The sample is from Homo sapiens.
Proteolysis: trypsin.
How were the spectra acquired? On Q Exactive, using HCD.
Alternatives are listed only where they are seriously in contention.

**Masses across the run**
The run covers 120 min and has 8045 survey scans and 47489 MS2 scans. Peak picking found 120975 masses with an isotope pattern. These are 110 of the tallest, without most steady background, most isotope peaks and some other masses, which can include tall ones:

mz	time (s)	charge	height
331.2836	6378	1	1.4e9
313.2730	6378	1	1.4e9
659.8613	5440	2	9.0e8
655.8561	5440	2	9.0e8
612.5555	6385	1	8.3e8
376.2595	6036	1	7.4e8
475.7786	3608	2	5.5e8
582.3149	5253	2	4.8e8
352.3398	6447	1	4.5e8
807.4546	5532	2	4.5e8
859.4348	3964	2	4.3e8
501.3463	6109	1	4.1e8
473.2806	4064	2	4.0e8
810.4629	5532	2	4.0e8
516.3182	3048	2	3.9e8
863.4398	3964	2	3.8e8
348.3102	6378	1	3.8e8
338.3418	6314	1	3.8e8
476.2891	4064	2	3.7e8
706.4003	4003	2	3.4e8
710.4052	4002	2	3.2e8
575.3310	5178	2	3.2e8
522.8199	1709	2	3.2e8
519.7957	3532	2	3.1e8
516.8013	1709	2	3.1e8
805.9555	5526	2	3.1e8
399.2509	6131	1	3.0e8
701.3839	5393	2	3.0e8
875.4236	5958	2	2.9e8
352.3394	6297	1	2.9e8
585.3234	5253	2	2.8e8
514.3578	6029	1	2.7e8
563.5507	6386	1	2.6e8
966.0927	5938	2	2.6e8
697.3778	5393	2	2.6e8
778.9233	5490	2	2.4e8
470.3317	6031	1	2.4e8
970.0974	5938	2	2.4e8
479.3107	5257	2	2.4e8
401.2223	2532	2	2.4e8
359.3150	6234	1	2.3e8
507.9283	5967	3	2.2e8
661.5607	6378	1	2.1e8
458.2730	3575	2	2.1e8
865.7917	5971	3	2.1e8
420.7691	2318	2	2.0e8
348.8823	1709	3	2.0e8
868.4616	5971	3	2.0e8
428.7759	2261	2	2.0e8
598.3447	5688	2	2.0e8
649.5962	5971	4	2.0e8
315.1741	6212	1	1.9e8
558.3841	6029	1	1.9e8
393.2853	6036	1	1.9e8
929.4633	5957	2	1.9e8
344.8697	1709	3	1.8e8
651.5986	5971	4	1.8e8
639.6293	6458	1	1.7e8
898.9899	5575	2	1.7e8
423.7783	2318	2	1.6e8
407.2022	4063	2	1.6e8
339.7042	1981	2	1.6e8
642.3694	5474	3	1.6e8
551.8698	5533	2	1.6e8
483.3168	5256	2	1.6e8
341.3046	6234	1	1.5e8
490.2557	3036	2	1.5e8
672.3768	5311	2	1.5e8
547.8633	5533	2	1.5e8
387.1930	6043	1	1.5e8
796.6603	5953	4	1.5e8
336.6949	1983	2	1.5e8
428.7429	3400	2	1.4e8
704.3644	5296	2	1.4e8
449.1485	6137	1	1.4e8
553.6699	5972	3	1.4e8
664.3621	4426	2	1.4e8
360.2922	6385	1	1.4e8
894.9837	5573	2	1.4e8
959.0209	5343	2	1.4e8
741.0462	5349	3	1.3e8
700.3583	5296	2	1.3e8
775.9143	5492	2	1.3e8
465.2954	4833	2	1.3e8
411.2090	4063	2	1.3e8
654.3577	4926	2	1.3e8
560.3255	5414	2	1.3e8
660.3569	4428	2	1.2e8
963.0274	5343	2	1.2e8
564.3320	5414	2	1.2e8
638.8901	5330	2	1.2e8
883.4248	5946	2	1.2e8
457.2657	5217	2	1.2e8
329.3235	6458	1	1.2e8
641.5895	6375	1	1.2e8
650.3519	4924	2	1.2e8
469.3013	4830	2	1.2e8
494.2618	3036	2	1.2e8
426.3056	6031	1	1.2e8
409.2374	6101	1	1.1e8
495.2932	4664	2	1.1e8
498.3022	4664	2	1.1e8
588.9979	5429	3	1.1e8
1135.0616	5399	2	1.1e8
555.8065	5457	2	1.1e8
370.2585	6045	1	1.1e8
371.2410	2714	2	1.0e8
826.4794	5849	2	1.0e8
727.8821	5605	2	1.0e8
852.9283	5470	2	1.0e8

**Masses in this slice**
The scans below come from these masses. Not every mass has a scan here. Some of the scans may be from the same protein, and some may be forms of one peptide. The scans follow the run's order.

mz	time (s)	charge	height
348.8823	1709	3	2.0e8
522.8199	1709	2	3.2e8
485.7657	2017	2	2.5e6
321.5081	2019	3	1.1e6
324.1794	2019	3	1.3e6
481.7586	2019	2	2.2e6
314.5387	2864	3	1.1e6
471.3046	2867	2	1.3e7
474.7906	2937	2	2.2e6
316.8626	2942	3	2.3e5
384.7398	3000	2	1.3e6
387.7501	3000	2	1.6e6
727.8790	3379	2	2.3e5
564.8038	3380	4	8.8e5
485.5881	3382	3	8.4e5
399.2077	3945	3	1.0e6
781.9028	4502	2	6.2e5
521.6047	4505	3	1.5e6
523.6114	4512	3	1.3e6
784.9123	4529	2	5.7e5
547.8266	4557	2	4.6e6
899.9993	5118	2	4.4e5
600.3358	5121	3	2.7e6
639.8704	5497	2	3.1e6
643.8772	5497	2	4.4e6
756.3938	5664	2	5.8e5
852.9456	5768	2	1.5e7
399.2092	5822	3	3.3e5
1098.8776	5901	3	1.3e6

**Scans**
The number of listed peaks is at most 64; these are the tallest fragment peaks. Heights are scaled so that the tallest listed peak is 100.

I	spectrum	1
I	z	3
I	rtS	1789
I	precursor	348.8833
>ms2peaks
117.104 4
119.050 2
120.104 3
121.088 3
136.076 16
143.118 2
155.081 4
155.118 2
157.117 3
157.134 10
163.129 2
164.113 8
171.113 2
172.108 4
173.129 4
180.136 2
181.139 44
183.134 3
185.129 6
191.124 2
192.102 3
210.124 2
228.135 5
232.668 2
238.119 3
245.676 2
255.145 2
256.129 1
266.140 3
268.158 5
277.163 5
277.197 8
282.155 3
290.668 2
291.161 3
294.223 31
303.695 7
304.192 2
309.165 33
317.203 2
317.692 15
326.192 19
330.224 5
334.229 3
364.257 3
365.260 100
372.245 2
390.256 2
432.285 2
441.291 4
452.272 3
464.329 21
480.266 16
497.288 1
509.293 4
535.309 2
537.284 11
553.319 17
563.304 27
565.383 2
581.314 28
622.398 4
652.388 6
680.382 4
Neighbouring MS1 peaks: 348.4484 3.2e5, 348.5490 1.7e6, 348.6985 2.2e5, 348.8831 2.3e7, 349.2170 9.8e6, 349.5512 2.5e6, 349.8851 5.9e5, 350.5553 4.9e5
Leading candidate: YR(+6)PGTVALR(+6)
Conf.: firm
Fragment matches:
- 136.08: immonium Y
- 143.12: internal-VA-CO
- 155.08: internal-PG
- 157.13: internal-AL-CO
- 163.13: y1-H2O+
- 164.11: y1-NH3+
- 171.11: internal-VA
- 181.14: y1+
- 183.13: y3++
- 185.13: internal-AL
- 232.67: y4++
- 238.12: internal-PGT-H2O
- 256.13: internal-PGT
- 277.20: y2-NH3+
- 282.16: b5-H2O++
- 291.16: b5++
- 294.22: y2+
- 309.17: b2-NH3+
- 317.20: internal-R(+6)PG
- 326.19: b2+
- 365.26: y3+
- 432.29: y8-H2O++
- 441.29: y8++
- 452.27: a4+
- 464.33: y4+
- 480.27: b4+
- 553.32: a5+
- 563.30: b5-H2O+
- 581.31: b5+
- 622.40: y6+
- 652.39: a6+
- 680.38: b6+

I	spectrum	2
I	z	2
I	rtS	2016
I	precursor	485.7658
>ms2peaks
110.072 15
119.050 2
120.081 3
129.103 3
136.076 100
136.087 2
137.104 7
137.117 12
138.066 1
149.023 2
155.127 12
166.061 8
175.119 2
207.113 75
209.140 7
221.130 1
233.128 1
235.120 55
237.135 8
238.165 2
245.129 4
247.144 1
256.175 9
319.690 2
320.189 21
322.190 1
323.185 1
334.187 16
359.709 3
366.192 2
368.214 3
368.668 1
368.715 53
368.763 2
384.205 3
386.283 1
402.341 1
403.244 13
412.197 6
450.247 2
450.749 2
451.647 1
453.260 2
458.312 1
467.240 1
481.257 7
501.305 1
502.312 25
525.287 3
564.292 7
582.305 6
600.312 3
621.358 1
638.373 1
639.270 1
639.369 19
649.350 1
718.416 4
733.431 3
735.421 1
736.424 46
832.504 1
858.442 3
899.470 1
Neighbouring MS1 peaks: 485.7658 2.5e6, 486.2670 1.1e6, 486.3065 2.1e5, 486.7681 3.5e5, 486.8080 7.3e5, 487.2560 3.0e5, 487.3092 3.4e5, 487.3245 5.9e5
Leading candidate: AYPHVFTK(+8)
Conf.: firm
Fragment matches:
- 110.07: immonium H
- 120.08: immonium F
- 136.08: immonium Y
- 137.12: y1-H2O+
- 155.13: y1+
- 207.11: a2+
- 209.14: internal-HV-CO
- 235.12: internal-PH
- 237.14: internal-HV
- 238.17: y2-H2O+
- 247.14: internal-VF
- 256.18: y2+
- 320.19: y5++
- 334.19: internal-PHV
- 359.71: y6-H2O++
- 368.72: y6++
- 384.21: internal-HVF
- 403.24: y3+
- 450.25: y7++
- 481.26: internal-PHVF
- 502.31: y4+
- 582.31: internal-PHVFT
- 621.36: y5-H2O+
- 639.37: y5+
- 718.42: y6-H2O+
- 736.42: y6+

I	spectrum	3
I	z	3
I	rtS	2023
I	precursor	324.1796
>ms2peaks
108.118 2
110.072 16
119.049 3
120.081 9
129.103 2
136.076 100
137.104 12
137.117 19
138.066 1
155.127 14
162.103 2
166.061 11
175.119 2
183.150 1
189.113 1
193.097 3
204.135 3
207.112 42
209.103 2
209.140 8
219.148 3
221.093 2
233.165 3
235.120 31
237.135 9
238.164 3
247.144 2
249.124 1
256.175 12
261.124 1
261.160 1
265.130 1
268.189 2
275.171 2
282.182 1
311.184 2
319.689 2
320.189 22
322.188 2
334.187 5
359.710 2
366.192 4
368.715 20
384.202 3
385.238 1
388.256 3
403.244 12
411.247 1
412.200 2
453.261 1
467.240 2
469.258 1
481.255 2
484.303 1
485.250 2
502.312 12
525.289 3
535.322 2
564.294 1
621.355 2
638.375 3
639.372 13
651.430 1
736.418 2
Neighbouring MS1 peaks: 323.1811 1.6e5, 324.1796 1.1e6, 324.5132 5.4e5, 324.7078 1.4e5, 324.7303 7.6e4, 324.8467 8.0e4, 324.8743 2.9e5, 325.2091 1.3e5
The same neutral mass as scan 2, at another charge and at about the same time. The peaks in common include scan 2's y1+, y2+, y3+, y4+, y5+, y5++, y6+ and y6++.
Leading candidate: AYPHVFTK(+8)
Conf.: firm
Fragment matches:
- 110.07: immonium H
- 120.08: immonium F
- 136.08: immonium Y
- 137.12: y1-H2O+
- 155.13: y1+
- 207.11: a2+
- 209.14: internal-HV-CO
- 219.15: internal-VF-CO
- 235.12: internal-PH
- 237.14: internal-HV
- 238.16: y2-H2O+
- 247.14: internal-VF
- 249.12: internal-FT
- 256.18: y2+
- 261.12: internal-YP
- 311.18: y5-H2O++
- 320.19: y5++
- 334.19: internal-PHV
- 359.71: y6-H2O++
- 368.72: y6++
- 384.20: internal-HVF
- 403.24: y3+
- 481.26: internal-PHVF
- 484.30: y4-H2O+
- 485.25: internal-HVFT
- 502.31: y4+
- 621.36: y5-H2O+
- 639.37: y5+
- 736.42: y6+

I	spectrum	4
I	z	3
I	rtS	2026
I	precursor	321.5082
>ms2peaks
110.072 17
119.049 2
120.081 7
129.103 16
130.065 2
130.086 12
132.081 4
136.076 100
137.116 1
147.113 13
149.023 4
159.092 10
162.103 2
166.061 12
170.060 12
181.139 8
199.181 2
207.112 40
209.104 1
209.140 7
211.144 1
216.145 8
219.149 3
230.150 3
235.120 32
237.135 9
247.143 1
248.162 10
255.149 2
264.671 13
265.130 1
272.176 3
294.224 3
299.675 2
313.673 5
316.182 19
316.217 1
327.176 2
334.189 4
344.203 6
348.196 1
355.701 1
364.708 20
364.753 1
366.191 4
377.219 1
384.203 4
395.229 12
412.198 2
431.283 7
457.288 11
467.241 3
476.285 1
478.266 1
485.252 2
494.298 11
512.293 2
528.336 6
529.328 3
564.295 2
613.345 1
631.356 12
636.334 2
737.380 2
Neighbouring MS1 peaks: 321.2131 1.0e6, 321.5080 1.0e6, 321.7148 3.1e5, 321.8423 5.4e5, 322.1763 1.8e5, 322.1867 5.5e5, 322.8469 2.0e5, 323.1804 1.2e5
Relative to scan 3, this peptide measures about 8.01 Da lighter. Moved by the same mass: scan 3's y1+ to 147.11, y2+ to 248.16, y3+ to 395.23, y4+ to 494.30, y5+ to 631.36.
Leading candidate: AYPHVFTK
Conf.: firm
Fragment matches:
- 110.07: immonium H
- 120.08: immonium F
- 129.10: y1-H2O+
- 130.09: y1-NH3+
- 136.08: immonium Y
- 147.11: y1+
- 207.11: a2+
- 209.14: internal-HV-CO
- 219.15: internal-VF-CO
- 230.15: y2-H2O+
- 235.12: internal-PH
- 237.14: internal-HV
- 247.14: internal-VF
- 248.16: y2+
- 316.18: y5++
- 334.19: internal-PHV
- 355.70: y6-H2O++
- 364.71: y6++
- 377.22: y3-H2O+
- 384.20: internal-HVF
- 395.23: y3+
- 476.29: y4-H2O+
- 485.25: internal-HVFT
- 494.30: y4+
- 613.35: y5-H2O+
- 631.36: y5+

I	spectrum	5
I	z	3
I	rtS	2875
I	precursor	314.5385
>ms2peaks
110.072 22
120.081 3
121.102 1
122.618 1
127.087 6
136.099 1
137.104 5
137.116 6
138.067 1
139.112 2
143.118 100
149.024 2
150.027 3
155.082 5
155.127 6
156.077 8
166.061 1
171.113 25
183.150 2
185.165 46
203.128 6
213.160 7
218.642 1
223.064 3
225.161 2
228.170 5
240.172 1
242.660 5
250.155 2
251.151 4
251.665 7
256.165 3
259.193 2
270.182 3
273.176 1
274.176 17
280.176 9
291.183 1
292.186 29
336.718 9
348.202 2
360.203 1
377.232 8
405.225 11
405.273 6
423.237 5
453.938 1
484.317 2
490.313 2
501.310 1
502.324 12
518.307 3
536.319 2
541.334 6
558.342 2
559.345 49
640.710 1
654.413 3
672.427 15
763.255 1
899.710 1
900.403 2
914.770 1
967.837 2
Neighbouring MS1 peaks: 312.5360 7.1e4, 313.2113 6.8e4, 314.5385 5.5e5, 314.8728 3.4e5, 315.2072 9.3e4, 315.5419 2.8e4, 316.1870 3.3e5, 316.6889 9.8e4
Leading candidate: GLVLGPIHK(+8)
Conf.: firm
Fragment matches:
- 110.07: immonium H
- 127.09: internal-GP-CO
- 137.12: y1-H2O+
- 143.12: a2+
- 155.08: internal-GP
- 155.13: y1+
- 171.11: b2+
- 185.17: internal-LV-CO
- 213.16: internal-LV
- 251.15: internal-IH
- 251.67: y4++
- 270.18: b3+
- 274.18: y2-H2O+
- 280.18: y5++
- 292.19: y2+
- 336.72: y6++
- 348.20: internal-PIH
- 405.23: internal-GPIH
- 405.27: y3+
- 502.32: y4+
- 559.35: y5+
- 672.43: y6+

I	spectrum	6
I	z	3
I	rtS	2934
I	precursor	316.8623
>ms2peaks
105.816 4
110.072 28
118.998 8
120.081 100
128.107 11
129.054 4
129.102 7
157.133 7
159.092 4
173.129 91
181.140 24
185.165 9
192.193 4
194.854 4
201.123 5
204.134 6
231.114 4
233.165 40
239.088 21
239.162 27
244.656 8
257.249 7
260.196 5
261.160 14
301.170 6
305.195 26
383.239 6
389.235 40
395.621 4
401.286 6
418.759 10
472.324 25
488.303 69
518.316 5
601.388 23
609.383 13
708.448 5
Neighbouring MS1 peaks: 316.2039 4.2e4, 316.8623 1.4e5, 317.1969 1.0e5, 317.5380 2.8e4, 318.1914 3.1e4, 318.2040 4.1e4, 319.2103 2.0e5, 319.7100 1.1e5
Leading candidate: SIFLVAHR(+6)
Conf.: firm
Fragment matches:
- 110.07: immonium H
- 120.08: immonium F
- 173.13: a2+
- 181.14: y1+
- 201.12: b2+
- 233.17: internal-IF-CO
- 244.66: y4++
- 261.16: internal-IF
- 301.17: y2-NH3+
- 389.24: y3+
- 488.30: y4+
- 601.39: y5+

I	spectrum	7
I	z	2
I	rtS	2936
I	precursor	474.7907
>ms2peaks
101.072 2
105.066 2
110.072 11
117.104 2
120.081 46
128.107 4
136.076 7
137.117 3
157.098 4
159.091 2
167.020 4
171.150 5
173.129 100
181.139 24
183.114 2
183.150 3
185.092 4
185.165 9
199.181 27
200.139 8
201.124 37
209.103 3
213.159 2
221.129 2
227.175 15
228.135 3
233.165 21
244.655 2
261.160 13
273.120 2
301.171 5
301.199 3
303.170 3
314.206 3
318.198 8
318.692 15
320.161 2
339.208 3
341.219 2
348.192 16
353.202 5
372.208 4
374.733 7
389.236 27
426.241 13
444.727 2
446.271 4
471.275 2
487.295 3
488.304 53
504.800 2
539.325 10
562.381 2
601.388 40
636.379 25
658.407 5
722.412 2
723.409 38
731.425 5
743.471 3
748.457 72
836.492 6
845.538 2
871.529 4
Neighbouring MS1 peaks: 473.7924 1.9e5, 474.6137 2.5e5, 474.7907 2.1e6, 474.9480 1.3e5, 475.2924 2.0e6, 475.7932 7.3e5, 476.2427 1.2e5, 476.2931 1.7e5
The same neutral mass as scan 6, at another charge and at about the same time. Recurring here: that scan's b2+, y1+, y3+, y4+, y4++ and y5+.
Leading candidate: SIFLVAHR(+6)
Conf.: firm
Fragment matches:
- 110.07: immonium H
- 120.08: immonium F
- 173.13: a2+
- 181.14: y1+
- 183.11: b2-H2O+
- 185.17: internal-LV-CO
- 201.12: b2+
- 209.10: internal-AH
- 213.16: internal-LV
- 233.17: internal-IF-CO
- 244.66: y4++
- 261.16: internal-IF
- 301.17: y2-NH3+
- 301.20: y5++
- 318.20: y2+
- 348.19: b3+
- 372.21: y3-NH3+
- 374.73: y6++
- 389.24: y3+
- 471.28: y4-NH3+
- 488.30: y4+
- 601.39: y5+
- 731.43: y6-NH3+
- 748.46: y6+

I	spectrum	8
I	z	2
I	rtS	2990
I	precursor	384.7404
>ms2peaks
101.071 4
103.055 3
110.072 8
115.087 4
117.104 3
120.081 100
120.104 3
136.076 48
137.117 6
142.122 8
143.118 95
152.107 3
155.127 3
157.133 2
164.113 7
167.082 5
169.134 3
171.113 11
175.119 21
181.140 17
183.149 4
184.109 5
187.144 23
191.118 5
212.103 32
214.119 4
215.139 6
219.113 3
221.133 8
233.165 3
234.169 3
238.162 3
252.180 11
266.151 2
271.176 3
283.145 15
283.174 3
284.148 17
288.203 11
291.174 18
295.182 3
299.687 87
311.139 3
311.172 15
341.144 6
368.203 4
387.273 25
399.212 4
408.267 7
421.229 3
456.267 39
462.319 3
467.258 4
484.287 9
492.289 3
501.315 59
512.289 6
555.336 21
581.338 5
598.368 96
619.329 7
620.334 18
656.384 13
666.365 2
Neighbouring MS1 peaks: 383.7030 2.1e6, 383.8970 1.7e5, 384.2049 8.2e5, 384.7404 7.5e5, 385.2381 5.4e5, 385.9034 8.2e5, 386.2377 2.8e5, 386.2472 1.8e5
Leading candidate: GIPNVLR
Conf.: good
Fragment matches:
- 143.12: a2+
- 171.11: b2+
- 175.12: y1+
- 184.11: internal-PN-CO
- 212.10: internal-PN
- 214.12: internal-NV
- 271.18: y2-NH3+
- 288.20: y2+
- 291.17: y5-NH3++
- 299.69: y5++
- 311.17: internal-PNV
- 387.27: y3+
- 484.29: y4-NH3+
- 501.32: y4+
- 581.34: y5-NH3+
- 598.37: y5+

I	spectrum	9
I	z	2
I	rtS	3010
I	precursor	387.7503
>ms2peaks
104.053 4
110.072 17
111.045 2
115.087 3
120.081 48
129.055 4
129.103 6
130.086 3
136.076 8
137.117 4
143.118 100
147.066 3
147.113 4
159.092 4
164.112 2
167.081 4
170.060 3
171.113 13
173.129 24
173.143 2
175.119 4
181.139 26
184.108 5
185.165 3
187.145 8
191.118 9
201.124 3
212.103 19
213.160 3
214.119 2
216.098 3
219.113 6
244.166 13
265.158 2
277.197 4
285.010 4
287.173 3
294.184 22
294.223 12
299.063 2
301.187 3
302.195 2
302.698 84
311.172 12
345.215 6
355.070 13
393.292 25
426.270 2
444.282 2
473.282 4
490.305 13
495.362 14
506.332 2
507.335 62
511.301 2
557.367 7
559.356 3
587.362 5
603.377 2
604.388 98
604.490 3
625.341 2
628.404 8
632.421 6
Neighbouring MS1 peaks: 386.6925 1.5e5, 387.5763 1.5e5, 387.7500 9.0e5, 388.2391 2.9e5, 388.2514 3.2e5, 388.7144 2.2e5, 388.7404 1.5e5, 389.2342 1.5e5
Compared with scan 8, the neutral mass is about 6.02 Da heavier. The peaks in common include scan 8's b2+. Shifted by that mass: scan 8's y1+ to 181.14, y2+ to 294.22, y3+ to 393.29, y4+ to 507.34, y5+ to 604.39.
Leading candidate: GIPNVLR(+6)
Conf.: firm
Fragment matches:
- 143.12: a2+
- 164.11: y1-NH3+
- 171.11: b2+
- 181.14: y1+
- 184.11: internal-PN-CO
- 185.17: internal-VL-CO
- 212.10: internal-PN
- 213.16: internal-VL
- 214.12: internal-NV
- 277.20: y2-NH3+
- 294.18: y5-NH3++
- 294.22: y2+
- 302.70: y5++
- 311.17: internal-PNV
- 393.29: y3+
- 490.31: y4-NH3+
- 507.34: y4+
- 587.36: y5-NH3+
- 604.39: y5+

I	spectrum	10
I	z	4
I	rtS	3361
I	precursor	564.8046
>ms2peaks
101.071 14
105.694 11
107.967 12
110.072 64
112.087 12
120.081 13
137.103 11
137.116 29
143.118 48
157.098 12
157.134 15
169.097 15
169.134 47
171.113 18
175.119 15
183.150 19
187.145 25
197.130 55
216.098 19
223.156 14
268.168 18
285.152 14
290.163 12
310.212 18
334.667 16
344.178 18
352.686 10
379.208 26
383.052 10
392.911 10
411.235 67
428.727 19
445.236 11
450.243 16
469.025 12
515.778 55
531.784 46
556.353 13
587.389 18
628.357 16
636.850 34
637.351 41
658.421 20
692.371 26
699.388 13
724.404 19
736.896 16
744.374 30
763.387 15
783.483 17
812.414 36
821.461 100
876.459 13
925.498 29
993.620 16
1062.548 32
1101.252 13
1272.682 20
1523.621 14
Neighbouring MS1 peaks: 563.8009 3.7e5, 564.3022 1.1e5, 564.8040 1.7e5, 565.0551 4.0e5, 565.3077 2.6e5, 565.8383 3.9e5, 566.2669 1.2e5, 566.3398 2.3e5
Leading candidate: GIHHGPSVAQPIHLDSTQLSR(+6)
Conf.: good
Fragment matches:
- 101.07: immonium Q
- 110.07: immonium H
- 143.12: a2+
- 171.11: b2+
- 268.17: y2+
- 290.16: b3-H2O+
- 334.67: b7-H2O++
- 428.73: b9++
- 445.24: b4+
- 531.78: y9++
- 636.85: y11++
- 637.35: y11++ isotope
- 692.37: y12-NH3++
- 812.41: y7+
- 925.50: y8+
- 1062.55: y9+
- 1272.68: y11+

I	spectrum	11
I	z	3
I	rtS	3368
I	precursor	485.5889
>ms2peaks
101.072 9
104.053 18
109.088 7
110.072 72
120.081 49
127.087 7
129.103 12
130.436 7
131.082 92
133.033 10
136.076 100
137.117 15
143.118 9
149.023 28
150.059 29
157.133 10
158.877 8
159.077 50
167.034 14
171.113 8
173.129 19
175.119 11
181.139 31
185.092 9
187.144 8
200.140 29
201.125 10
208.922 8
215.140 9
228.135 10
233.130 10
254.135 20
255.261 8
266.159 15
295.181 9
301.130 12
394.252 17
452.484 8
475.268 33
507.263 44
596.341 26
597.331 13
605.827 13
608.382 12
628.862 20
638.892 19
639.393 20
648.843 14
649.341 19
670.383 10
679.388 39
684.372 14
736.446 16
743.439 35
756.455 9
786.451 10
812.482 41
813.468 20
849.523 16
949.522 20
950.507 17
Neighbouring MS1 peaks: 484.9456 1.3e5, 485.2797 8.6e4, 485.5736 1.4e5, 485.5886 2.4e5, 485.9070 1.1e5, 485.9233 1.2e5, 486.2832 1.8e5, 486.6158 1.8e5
Leading candidate: SASPYHGFTIVNR(+6)
Conf.: firm
Fragment matches:
- 110.07: immonium H
- 120.08: immonium F
- 131.08: a2+
- 136.08: immonium Y
- 159.08: b2+
- 181.14: y1+
- 185.09: internal-SP
- 187.14: internal-TI-CO
- 215.14: internal-TI
- 295.18: y2+
- 301.13: internal-YH
- 394.25: y3+
- 475.27: y8++
- 608.38: y5+
- 648.84: y11++
- 649.34: y11++ isotope
- 684.37: y12++
- 812.48: y7+
- 949.52: y8+

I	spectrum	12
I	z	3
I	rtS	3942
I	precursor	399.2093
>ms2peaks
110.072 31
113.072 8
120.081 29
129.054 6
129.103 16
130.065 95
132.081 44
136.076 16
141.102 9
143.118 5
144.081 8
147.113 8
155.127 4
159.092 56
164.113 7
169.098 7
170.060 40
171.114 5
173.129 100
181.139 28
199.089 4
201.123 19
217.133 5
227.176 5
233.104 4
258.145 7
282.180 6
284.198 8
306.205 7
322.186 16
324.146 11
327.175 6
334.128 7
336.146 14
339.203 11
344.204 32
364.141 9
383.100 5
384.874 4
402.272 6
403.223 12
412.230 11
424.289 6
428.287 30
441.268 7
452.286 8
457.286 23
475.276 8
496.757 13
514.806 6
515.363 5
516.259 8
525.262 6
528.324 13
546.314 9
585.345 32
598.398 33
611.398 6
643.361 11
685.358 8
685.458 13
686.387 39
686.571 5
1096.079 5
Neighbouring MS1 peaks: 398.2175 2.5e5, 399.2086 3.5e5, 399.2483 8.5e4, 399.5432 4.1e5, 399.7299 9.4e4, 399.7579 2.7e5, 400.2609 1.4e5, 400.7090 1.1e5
Leading candidate: WWHTGALYR(+6)
Conf.: firm
Fragment matches:
- 110.07: immonium H
- 136.08: immonium Y
- 159.09: immonium W
- 164.11: y1-NH3+
- 181.14: y1+
- 327.18: y2-NH3+
- 344.20: y2+
- 403.22: y7-H2O++
- 412.23: y7++
- 457.29: y3+
- 496.76: y8-NH3++
- 528.32: y4+
- 585.35: y5+
- 686.39: y6+

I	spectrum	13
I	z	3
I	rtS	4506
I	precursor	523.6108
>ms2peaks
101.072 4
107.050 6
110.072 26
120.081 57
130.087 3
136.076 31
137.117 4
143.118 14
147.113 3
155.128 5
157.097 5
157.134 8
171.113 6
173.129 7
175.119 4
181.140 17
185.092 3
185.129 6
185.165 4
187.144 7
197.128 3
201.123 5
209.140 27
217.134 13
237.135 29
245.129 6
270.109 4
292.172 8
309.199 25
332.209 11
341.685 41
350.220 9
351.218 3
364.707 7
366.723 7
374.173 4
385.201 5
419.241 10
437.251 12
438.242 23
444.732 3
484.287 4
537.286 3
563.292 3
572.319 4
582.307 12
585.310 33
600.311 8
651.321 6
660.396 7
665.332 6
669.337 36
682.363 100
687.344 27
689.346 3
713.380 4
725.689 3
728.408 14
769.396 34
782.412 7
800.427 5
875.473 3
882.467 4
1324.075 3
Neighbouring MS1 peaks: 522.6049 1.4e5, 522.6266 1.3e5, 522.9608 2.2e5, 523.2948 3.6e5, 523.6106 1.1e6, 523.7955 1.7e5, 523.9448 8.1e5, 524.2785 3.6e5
Leading candidate: HVISYSLSPFEQR(+6)
Conf.: firm
Fragment matches:
- 101.07: immonium Q
- 110.07: immonium H
- 120.08: immonium F
- 136.08: immonium Y
- 157.10: internal-SP-CO
- 173.13: internal-IS-CO
- 181.14: y1+
- 185.09: internal-SP
- 201.12: internal-IS
- 209.14: a2+
- 217.13: internal-PF-CO
- 237.14: b2+
- 245.13: internal-PF
- 292.17: y2-NH3+
- 309.20: y2+
- 332.21: b3-H2O+
- 341.69: y5++
- 350.22: b3+
- 374.17: internal-PFE
- 385.20: y6++
- 419.24: b4-H2O+
- 437.25: b4+
- 438.24: y3+
- 572.32: a5+
- 582.31: b5-H2O+
- 585.31: y4+
- 600.31: b5+
- 665.33: y5-NH3+
- 669.34: b6-H2O+
- 682.36: y5+
- 687.34: b6+
- 769.40: y6+
- 800.43: b7+

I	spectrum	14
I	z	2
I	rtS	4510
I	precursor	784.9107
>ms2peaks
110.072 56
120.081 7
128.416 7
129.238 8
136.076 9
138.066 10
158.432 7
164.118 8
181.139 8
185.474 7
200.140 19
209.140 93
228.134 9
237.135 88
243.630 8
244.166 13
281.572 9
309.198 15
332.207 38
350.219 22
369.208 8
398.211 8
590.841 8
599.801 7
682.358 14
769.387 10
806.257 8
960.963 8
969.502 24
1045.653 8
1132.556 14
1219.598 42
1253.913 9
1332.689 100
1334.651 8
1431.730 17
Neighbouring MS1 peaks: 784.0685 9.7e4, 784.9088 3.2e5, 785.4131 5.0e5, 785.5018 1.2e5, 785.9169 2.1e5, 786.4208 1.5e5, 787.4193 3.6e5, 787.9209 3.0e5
The same neutral mass as scan 13, in a different charge state and at about the same time. The peaks in common include scan 13's b2+, b3+, y1+, y2+, y5+ and y6+.
Leading candidate: HVISYSLSPFEQR(+6)
Conf.: firm
Fragment matches:
- 110.07: immonium H
- 120.08: immonium F
- 136.08: immonium Y
- 181.14: y1+
- 209.14: a2+
- 237.14: b2+
- 309.20: y2+
- 332.21: b3-H2O+
- 350.22: b3+
- 682.36: y5+
- 769.39: y6+
- 969.50: y8+
- 1132.56: y9+
- 1219.60: y10+
- 1332.69: y11+
- 1431.73: y12+

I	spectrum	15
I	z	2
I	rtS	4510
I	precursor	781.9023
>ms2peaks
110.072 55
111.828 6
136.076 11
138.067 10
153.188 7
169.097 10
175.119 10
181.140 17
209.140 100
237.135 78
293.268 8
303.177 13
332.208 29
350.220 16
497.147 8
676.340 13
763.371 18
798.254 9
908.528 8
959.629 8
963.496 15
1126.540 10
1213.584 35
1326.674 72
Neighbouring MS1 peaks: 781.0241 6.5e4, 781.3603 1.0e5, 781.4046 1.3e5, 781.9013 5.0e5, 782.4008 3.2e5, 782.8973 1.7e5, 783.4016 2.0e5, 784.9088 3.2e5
Compared with scan 14, the neutral mass is about 6.02 Da lighter. Recurring here: scan 14's b2+ and b3+. Shifted by that mass: scan 14's y1+ to 175.12, y2+ to 303.18, y5+ to 676.34, y6+ to 763.37, y8+ to 963.50.
Leading candidate: HVISYSLSPFEQR
Conf.: firm
Fragment matches:
- 110.07: immonium H
- 136.08: immonium Y
- 175.12: y1+
- 209.14: a2+
- 237.14: b2+
- 303.18: y2+
- 332.21: b3-H2O+
- 350.22: b3+
- 676.34: y5+
- 763.37: y6+
- 963.50: y8+
- 1126.54: y9+
- 1213.58: y10+
- 1326.67: y11+

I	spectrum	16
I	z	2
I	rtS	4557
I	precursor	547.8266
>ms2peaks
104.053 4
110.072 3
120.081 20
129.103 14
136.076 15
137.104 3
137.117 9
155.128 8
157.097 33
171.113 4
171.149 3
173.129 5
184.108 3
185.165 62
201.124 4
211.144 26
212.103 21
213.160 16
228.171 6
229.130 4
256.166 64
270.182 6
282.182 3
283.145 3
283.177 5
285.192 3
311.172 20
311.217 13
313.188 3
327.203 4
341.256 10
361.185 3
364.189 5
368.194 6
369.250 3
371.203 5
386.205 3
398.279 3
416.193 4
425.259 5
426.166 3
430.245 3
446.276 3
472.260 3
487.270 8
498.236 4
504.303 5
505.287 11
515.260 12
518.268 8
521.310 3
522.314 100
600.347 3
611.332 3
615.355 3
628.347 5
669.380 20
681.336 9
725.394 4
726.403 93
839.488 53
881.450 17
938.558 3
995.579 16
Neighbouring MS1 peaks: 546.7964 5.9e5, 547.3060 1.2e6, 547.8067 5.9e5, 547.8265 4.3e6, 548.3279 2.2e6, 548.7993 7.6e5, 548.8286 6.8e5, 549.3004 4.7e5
Leading candidate: VGVIGFPNVGK(+8)
Conf.: firm
Fragment matches:
- 120.08: immonium F
- 129.10: a2+
- 137.12: y1-H2O+
- 155.13: y1+
- 157.10: b2+
- 171.11: internal-IG
- 184.11: internal-PN-CO
- 185.17: internal-VI-CO
- 212.10: internal-PN
- 213.16: internal-VI
- 228.17: a3+
- 256.17: b3+
- 270.18: internal-GVI
- 311.17: internal-PNV
- 311.22: y3+
- 327.20: internal-GVIG
- 341.26: a4+
- 368.19: internal-PNVG
- 369.25: b4+
- 416.19: internal-GFPN
- 425.26: y4+
- 505.29: y5-NH3+
- 522.31: y5+
- 669.38: y6+
- 726.40: y7+
- 839.49: y8+
- 938.56: y9+
- 995.58: y10+

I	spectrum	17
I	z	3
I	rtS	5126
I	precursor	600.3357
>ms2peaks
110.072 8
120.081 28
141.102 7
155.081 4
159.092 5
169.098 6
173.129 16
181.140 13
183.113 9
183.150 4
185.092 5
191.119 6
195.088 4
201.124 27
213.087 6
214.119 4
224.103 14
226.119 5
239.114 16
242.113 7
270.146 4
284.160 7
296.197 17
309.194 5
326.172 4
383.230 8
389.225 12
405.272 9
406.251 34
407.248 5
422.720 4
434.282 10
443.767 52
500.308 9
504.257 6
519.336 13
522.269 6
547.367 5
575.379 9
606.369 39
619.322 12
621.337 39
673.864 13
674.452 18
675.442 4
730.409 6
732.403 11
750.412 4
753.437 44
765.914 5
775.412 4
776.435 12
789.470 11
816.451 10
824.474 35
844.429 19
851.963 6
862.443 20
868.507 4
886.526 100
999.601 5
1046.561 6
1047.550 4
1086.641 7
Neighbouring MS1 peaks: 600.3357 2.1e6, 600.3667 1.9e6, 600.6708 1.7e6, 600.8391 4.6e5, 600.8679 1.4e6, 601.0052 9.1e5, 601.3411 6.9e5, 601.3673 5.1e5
Leading candidate: THPSVVPGSIAFSLPQR(+6)
Conf.: firm
Fragment matches:
- 110.07: immonium H
- 120.08: immonium F
- 155.08: internal-PG
- 173.13: internal-SI-CO
- 181.14: y1+
- 183.11: internal-SI-H2O
- 185.09: internal-PS
- 201.12: internal-SI
- 224.10: internal-PGS-H2O
- 226.12: internal-PQ
- 239.11: b2+
- 242.11: internal-PGS
- 284.16: internal-PSV
- 296.20: internal-VVP
- 383.23: internal-PSVV
- 389.23: y3-NH3+
- 406.25: y3+
- 422.72: b9-H2O++
- 504.26: b5-H2O+
- 519.34: y4+
- 522.27: b5+
- 606.37: y5+
- 621.34: b6+
- 753.44: y6+
- 775.41: b8+
- 824.47: y7+
- 844.43: b9-H2O+
- 862.44: b9+
- 1046.56: b11+

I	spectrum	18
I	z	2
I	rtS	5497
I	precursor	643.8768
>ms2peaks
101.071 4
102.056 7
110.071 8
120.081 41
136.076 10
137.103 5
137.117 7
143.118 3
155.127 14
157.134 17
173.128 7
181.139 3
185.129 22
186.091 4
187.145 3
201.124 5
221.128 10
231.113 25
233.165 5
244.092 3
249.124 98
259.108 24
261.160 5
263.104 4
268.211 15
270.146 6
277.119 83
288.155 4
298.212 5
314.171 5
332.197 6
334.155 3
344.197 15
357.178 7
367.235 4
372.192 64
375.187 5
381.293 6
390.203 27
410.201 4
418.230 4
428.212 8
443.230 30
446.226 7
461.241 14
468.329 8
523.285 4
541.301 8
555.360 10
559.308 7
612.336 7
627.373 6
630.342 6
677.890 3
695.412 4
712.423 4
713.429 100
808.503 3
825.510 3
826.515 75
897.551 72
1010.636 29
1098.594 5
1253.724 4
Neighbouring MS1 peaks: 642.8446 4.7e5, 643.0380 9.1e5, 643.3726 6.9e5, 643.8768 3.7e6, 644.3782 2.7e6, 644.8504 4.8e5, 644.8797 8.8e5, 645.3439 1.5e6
Leading candidate: EFLALASSSLLK(+8)
Conf.: firm
Fragment matches:
- 102.06: a1+
- 120.08: immonium F
- 137.12: y1-H2O+
- 155.13: y1+
- 157.13: internal-LA-CO
- 173.13: internal-SL-CO
- 185.13: internal-LA
- 201.12: internal-SL
- 233.17: internal-FL-CO
- 249.12: a2+
- 259.11: b2-H2O+
- 261.16: internal-FL
- 268.21: y2+
- 270.15: internal-SSL-H2O
- 277.12: b2+
- 288.16: internal-SSL
- 298.21: internal-LAL
- 332.20: internal-FLA
- 372.19: b3-H2O+
- 375.19: internal-SSSL
- 381.29: y3+
- 390.20: b3+
- 443.23: b4-H2O+
- 461.24: b4+
- 468.33: y4+
- 555.36: y5+
- 713.43: y7+
- 808.50: y8-H2O+
- 826.52: y8+
- 897.55: y9+
- 1010.64: y10+

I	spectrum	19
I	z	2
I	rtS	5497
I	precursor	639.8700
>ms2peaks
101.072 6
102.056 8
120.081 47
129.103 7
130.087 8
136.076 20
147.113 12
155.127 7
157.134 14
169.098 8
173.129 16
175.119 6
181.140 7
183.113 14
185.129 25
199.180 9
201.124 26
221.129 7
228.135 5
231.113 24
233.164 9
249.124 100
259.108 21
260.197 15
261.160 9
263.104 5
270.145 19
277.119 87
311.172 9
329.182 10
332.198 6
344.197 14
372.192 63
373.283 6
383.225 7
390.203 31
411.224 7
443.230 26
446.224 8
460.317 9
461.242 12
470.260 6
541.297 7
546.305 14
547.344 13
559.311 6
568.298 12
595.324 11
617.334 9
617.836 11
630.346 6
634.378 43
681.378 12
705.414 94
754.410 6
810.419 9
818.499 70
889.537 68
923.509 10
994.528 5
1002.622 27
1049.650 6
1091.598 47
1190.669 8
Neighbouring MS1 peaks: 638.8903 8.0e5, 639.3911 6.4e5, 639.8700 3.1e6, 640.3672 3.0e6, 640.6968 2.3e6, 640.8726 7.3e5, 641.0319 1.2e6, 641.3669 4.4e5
Against scan 18, this peptide measures about 8.01 Da lighter. The peaks in common include that scan's b2+, b3+ and b4+. Shifted by that mass: that scan's y1+ to 147.11, y2+ to 260.20, y3+ to 373.28, y4+ to 460.32, y5+ to 547.34.
Leading candidate: EFLALASSSLLK
Conf.: firm
Fragment matches:
- 102.06: a1+
- 120.08: immonium F
- 129.10: y1-H2O+
- 130.09: y1-NH3+
- 147.11: y1+
- 157.13: internal-LA-CO
- 173.13: internal-SL-CO
- 183.11: internal-SL-H2O
- 185.13: internal-LA
- 201.12: internal-SL
- 233.16: internal-FL-CO
- 249.12: a2+
- 259.11: b2-H2O+
- 260.20: y2+
- 261.16: internal-FL
- 277.12: b2+
- 332.20: internal-FLA
- 372.19: b3-H2O+
- 373.28: y3+
- 390.20: b3+
- 443.23: b4-H2O+
- 460.32: y4+
- 461.24: b4+
- 547.34: y5+
- 634.38: y6+
- 705.41: y7+
- 818.50: y8+
- 889.54: y9+
- 1002.62: y10+

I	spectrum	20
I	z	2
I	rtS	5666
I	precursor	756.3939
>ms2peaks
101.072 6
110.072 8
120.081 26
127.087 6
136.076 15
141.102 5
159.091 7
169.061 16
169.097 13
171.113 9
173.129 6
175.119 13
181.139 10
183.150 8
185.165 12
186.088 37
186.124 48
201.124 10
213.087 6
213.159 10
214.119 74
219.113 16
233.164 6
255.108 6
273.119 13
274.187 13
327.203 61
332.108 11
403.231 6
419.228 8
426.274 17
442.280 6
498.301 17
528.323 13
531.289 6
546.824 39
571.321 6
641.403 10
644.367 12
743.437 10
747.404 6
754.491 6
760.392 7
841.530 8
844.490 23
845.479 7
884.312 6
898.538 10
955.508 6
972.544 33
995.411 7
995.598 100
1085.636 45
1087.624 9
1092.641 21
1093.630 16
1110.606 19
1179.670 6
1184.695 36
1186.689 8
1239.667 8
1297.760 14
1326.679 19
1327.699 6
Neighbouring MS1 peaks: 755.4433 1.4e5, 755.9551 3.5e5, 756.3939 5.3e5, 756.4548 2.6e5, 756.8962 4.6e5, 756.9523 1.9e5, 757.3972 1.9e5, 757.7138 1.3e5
Leading candidate: GQSEDPGSLLSLFR(+6)
Conf.: firm
Fragment matches:
- 101.07: immonium Q
- 120.08: immonium F
- 169.06: b2-NH3+
- 181.14: y1+
- 186.09: b2+
- 255.11: b3-H2O+
- 273.12: b3+
- 332.11: internal-SED
- 498.30: y9++
- 528.32: y4+
- 641.40: y5+
- 754.49: y6+
- 841.53: y7+
- 898.54: y8+
- 995.60: y9+
- 1110.61: y10+
- 1239.67: y11+
- 1326.68: y12+

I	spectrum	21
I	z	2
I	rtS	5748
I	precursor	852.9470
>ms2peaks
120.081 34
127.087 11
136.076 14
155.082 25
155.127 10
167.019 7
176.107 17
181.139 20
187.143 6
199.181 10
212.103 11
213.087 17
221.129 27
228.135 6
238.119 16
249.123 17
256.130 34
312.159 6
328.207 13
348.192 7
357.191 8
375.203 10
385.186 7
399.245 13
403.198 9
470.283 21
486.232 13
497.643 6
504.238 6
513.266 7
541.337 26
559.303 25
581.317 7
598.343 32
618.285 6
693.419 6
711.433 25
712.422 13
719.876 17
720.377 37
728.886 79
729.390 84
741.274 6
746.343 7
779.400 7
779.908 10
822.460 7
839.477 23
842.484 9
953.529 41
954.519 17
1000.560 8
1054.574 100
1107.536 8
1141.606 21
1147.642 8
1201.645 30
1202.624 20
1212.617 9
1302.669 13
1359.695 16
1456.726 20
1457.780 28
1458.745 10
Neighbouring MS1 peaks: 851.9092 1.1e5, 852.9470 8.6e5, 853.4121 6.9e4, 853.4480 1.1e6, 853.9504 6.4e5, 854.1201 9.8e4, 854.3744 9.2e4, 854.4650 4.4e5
Leading candidate: FTPGTFTNQIQAAFR(+6)
Conf.: firm
Fragment matches:
- 120.08: immonium F
- 127.09: internal-PG-CO
- 155.08: internal-PG
- 181.14: y1+
- 221.13: a2+
- 238.12: internal-TPG-H2O
- 249.12: b2+
- 256.13: internal-TPG
- 328.21: y2+
- 375.20: a4+
- 385.19: b4-H2O+
- 399.25: y3+
- 403.20: b4+
- 470.28: y4+
- 486.23: b5-H2O+
- 504.24: b5+
- 581.32: y5-NH3+
- 598.34: y5+
- 618.29: internal-PGTFTN
- 711.43: y6+
- 719.88: y13-H2O++
- 720.38: y13-NH3++
- 728.89: y13++
- 729.39: y13++ isotope
- 779.40: y14++
- 779.91: y14++ isotope
- 822.46: y7-NH3+
- 839.48: y7+
- 953.53: y8+
- 1054.57: y9+
- 1107.54: b10+
- 1201.65: y10+
- 1302.67: y11+
- 1359.70: y12+

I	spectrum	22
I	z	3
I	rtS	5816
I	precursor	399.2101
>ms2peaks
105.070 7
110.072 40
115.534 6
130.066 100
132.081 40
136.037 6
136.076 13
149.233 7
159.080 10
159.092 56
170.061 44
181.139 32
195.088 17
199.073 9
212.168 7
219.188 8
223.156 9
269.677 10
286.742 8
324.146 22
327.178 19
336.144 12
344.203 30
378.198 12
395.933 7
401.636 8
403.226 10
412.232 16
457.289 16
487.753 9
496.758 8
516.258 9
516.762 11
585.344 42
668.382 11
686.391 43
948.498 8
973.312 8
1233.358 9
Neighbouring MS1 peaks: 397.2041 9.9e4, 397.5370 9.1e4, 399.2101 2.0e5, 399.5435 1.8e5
Same precursor as scan 12, but 31 min later. Shared peaks include scan 12's y1+, y2+, y3+, y5+, y6+ and y7++.
Leading candidate: WWHTGALYR(+6)
Conf.: firm
Fragment matches:
- 110.07: immonium H
- 136.08: immonium Y
- 159.09: immonium W
- 181.14: y1+
- 324.15: internal-WH
- 327.18: y2-NH3+
- 344.20: y2+
- 403.23: y7-H2O++
- 412.23: y7++
- 457.29: y3+
- 496.76: y8-NH3++
- 585.34: y5+
- 668.38: y6-H2O+
- 686.39: y6+

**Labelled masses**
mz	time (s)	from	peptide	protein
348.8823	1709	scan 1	YR(+6)PGTVALR(+6)	H3-3A (or a close relative)
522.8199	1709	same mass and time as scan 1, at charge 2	YR(+6)PGTVALR(+6)	H3-3A (or a close relative)
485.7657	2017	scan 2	AYPHVFTK(+8)	UQCRQ
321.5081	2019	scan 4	AYPHVFTK	UQCRQ
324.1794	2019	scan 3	AYPHVFTK(+8)	UQCRQ
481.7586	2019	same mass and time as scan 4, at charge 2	AYPHVFTK	UQCRQ
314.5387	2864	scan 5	GLVLGPIHK(+8)	SLC3A2
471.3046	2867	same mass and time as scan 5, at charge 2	GLVLGPIHK(+8)	SLC3A2
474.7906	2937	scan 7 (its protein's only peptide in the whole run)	SIFLVAHR(+6)	SPCS2 (rests on one peptide)
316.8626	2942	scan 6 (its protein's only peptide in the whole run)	SIFLVAHR(+6)	SPCS2 (rests on one peptide)
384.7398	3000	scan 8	GIPNVLR	UQCRQ
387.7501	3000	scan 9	GIPNVLR(+6)	UQCRQ
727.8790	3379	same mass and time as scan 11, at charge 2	SASPYHGFTIVNR(+6)	DCP1A
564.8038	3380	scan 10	GIHHGPSVAQPIHLDSTQLSR(+6)	SPC24
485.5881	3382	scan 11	SASPYHGFTIVNR(+6)	DCP1A
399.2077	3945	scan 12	WWHTGALYR(+6)	SLC3A2
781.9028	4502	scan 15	HVISYSLSPFEQR	UQCRQ
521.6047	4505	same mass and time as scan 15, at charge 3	HVISYSLSPFEQR	UQCRQ
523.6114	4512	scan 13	HVISYSLSPFEQR(+6)	UQCRQ
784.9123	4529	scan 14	HVISYSLSPFEQR(+6)	UQCRQ
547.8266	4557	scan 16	VGVIGFPNVGK(+8)	GNL3
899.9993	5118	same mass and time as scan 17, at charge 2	THPSVVPGSIAFSLPQR(+6)	NSF
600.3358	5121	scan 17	THPSVVPGSIAFSLPQR(+6)	NSF
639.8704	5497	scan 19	EFLALASSSLLK	NCKAP1
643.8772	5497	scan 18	EFLALASSSLLK(+8)	NCKAP1
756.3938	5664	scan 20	GQSEDPGSLLSLFR(+6)	SLC3A2
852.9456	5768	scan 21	FTPGTFTNQIQAAFR(+6)	RPSA
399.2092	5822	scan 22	WWHTGALYR(+6)	SLC3A2
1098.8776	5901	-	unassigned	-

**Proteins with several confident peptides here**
- Scans 2, 3, 4, 8, 9, 13, 14 and 15: 3 peptides of Cytochrome b-c1 complex subunit 8 (UQCRQ, O14949). These scans cover residues 13-40 of its 82 residues.
- Scans 5, 12, 20 and 22: 3 peptides of Amino acid transporter heavy chain SLC3A2 (SLC3A2, P08195). These scans cover residues 218-226, 258-266 and 511-524 of its 630 residues.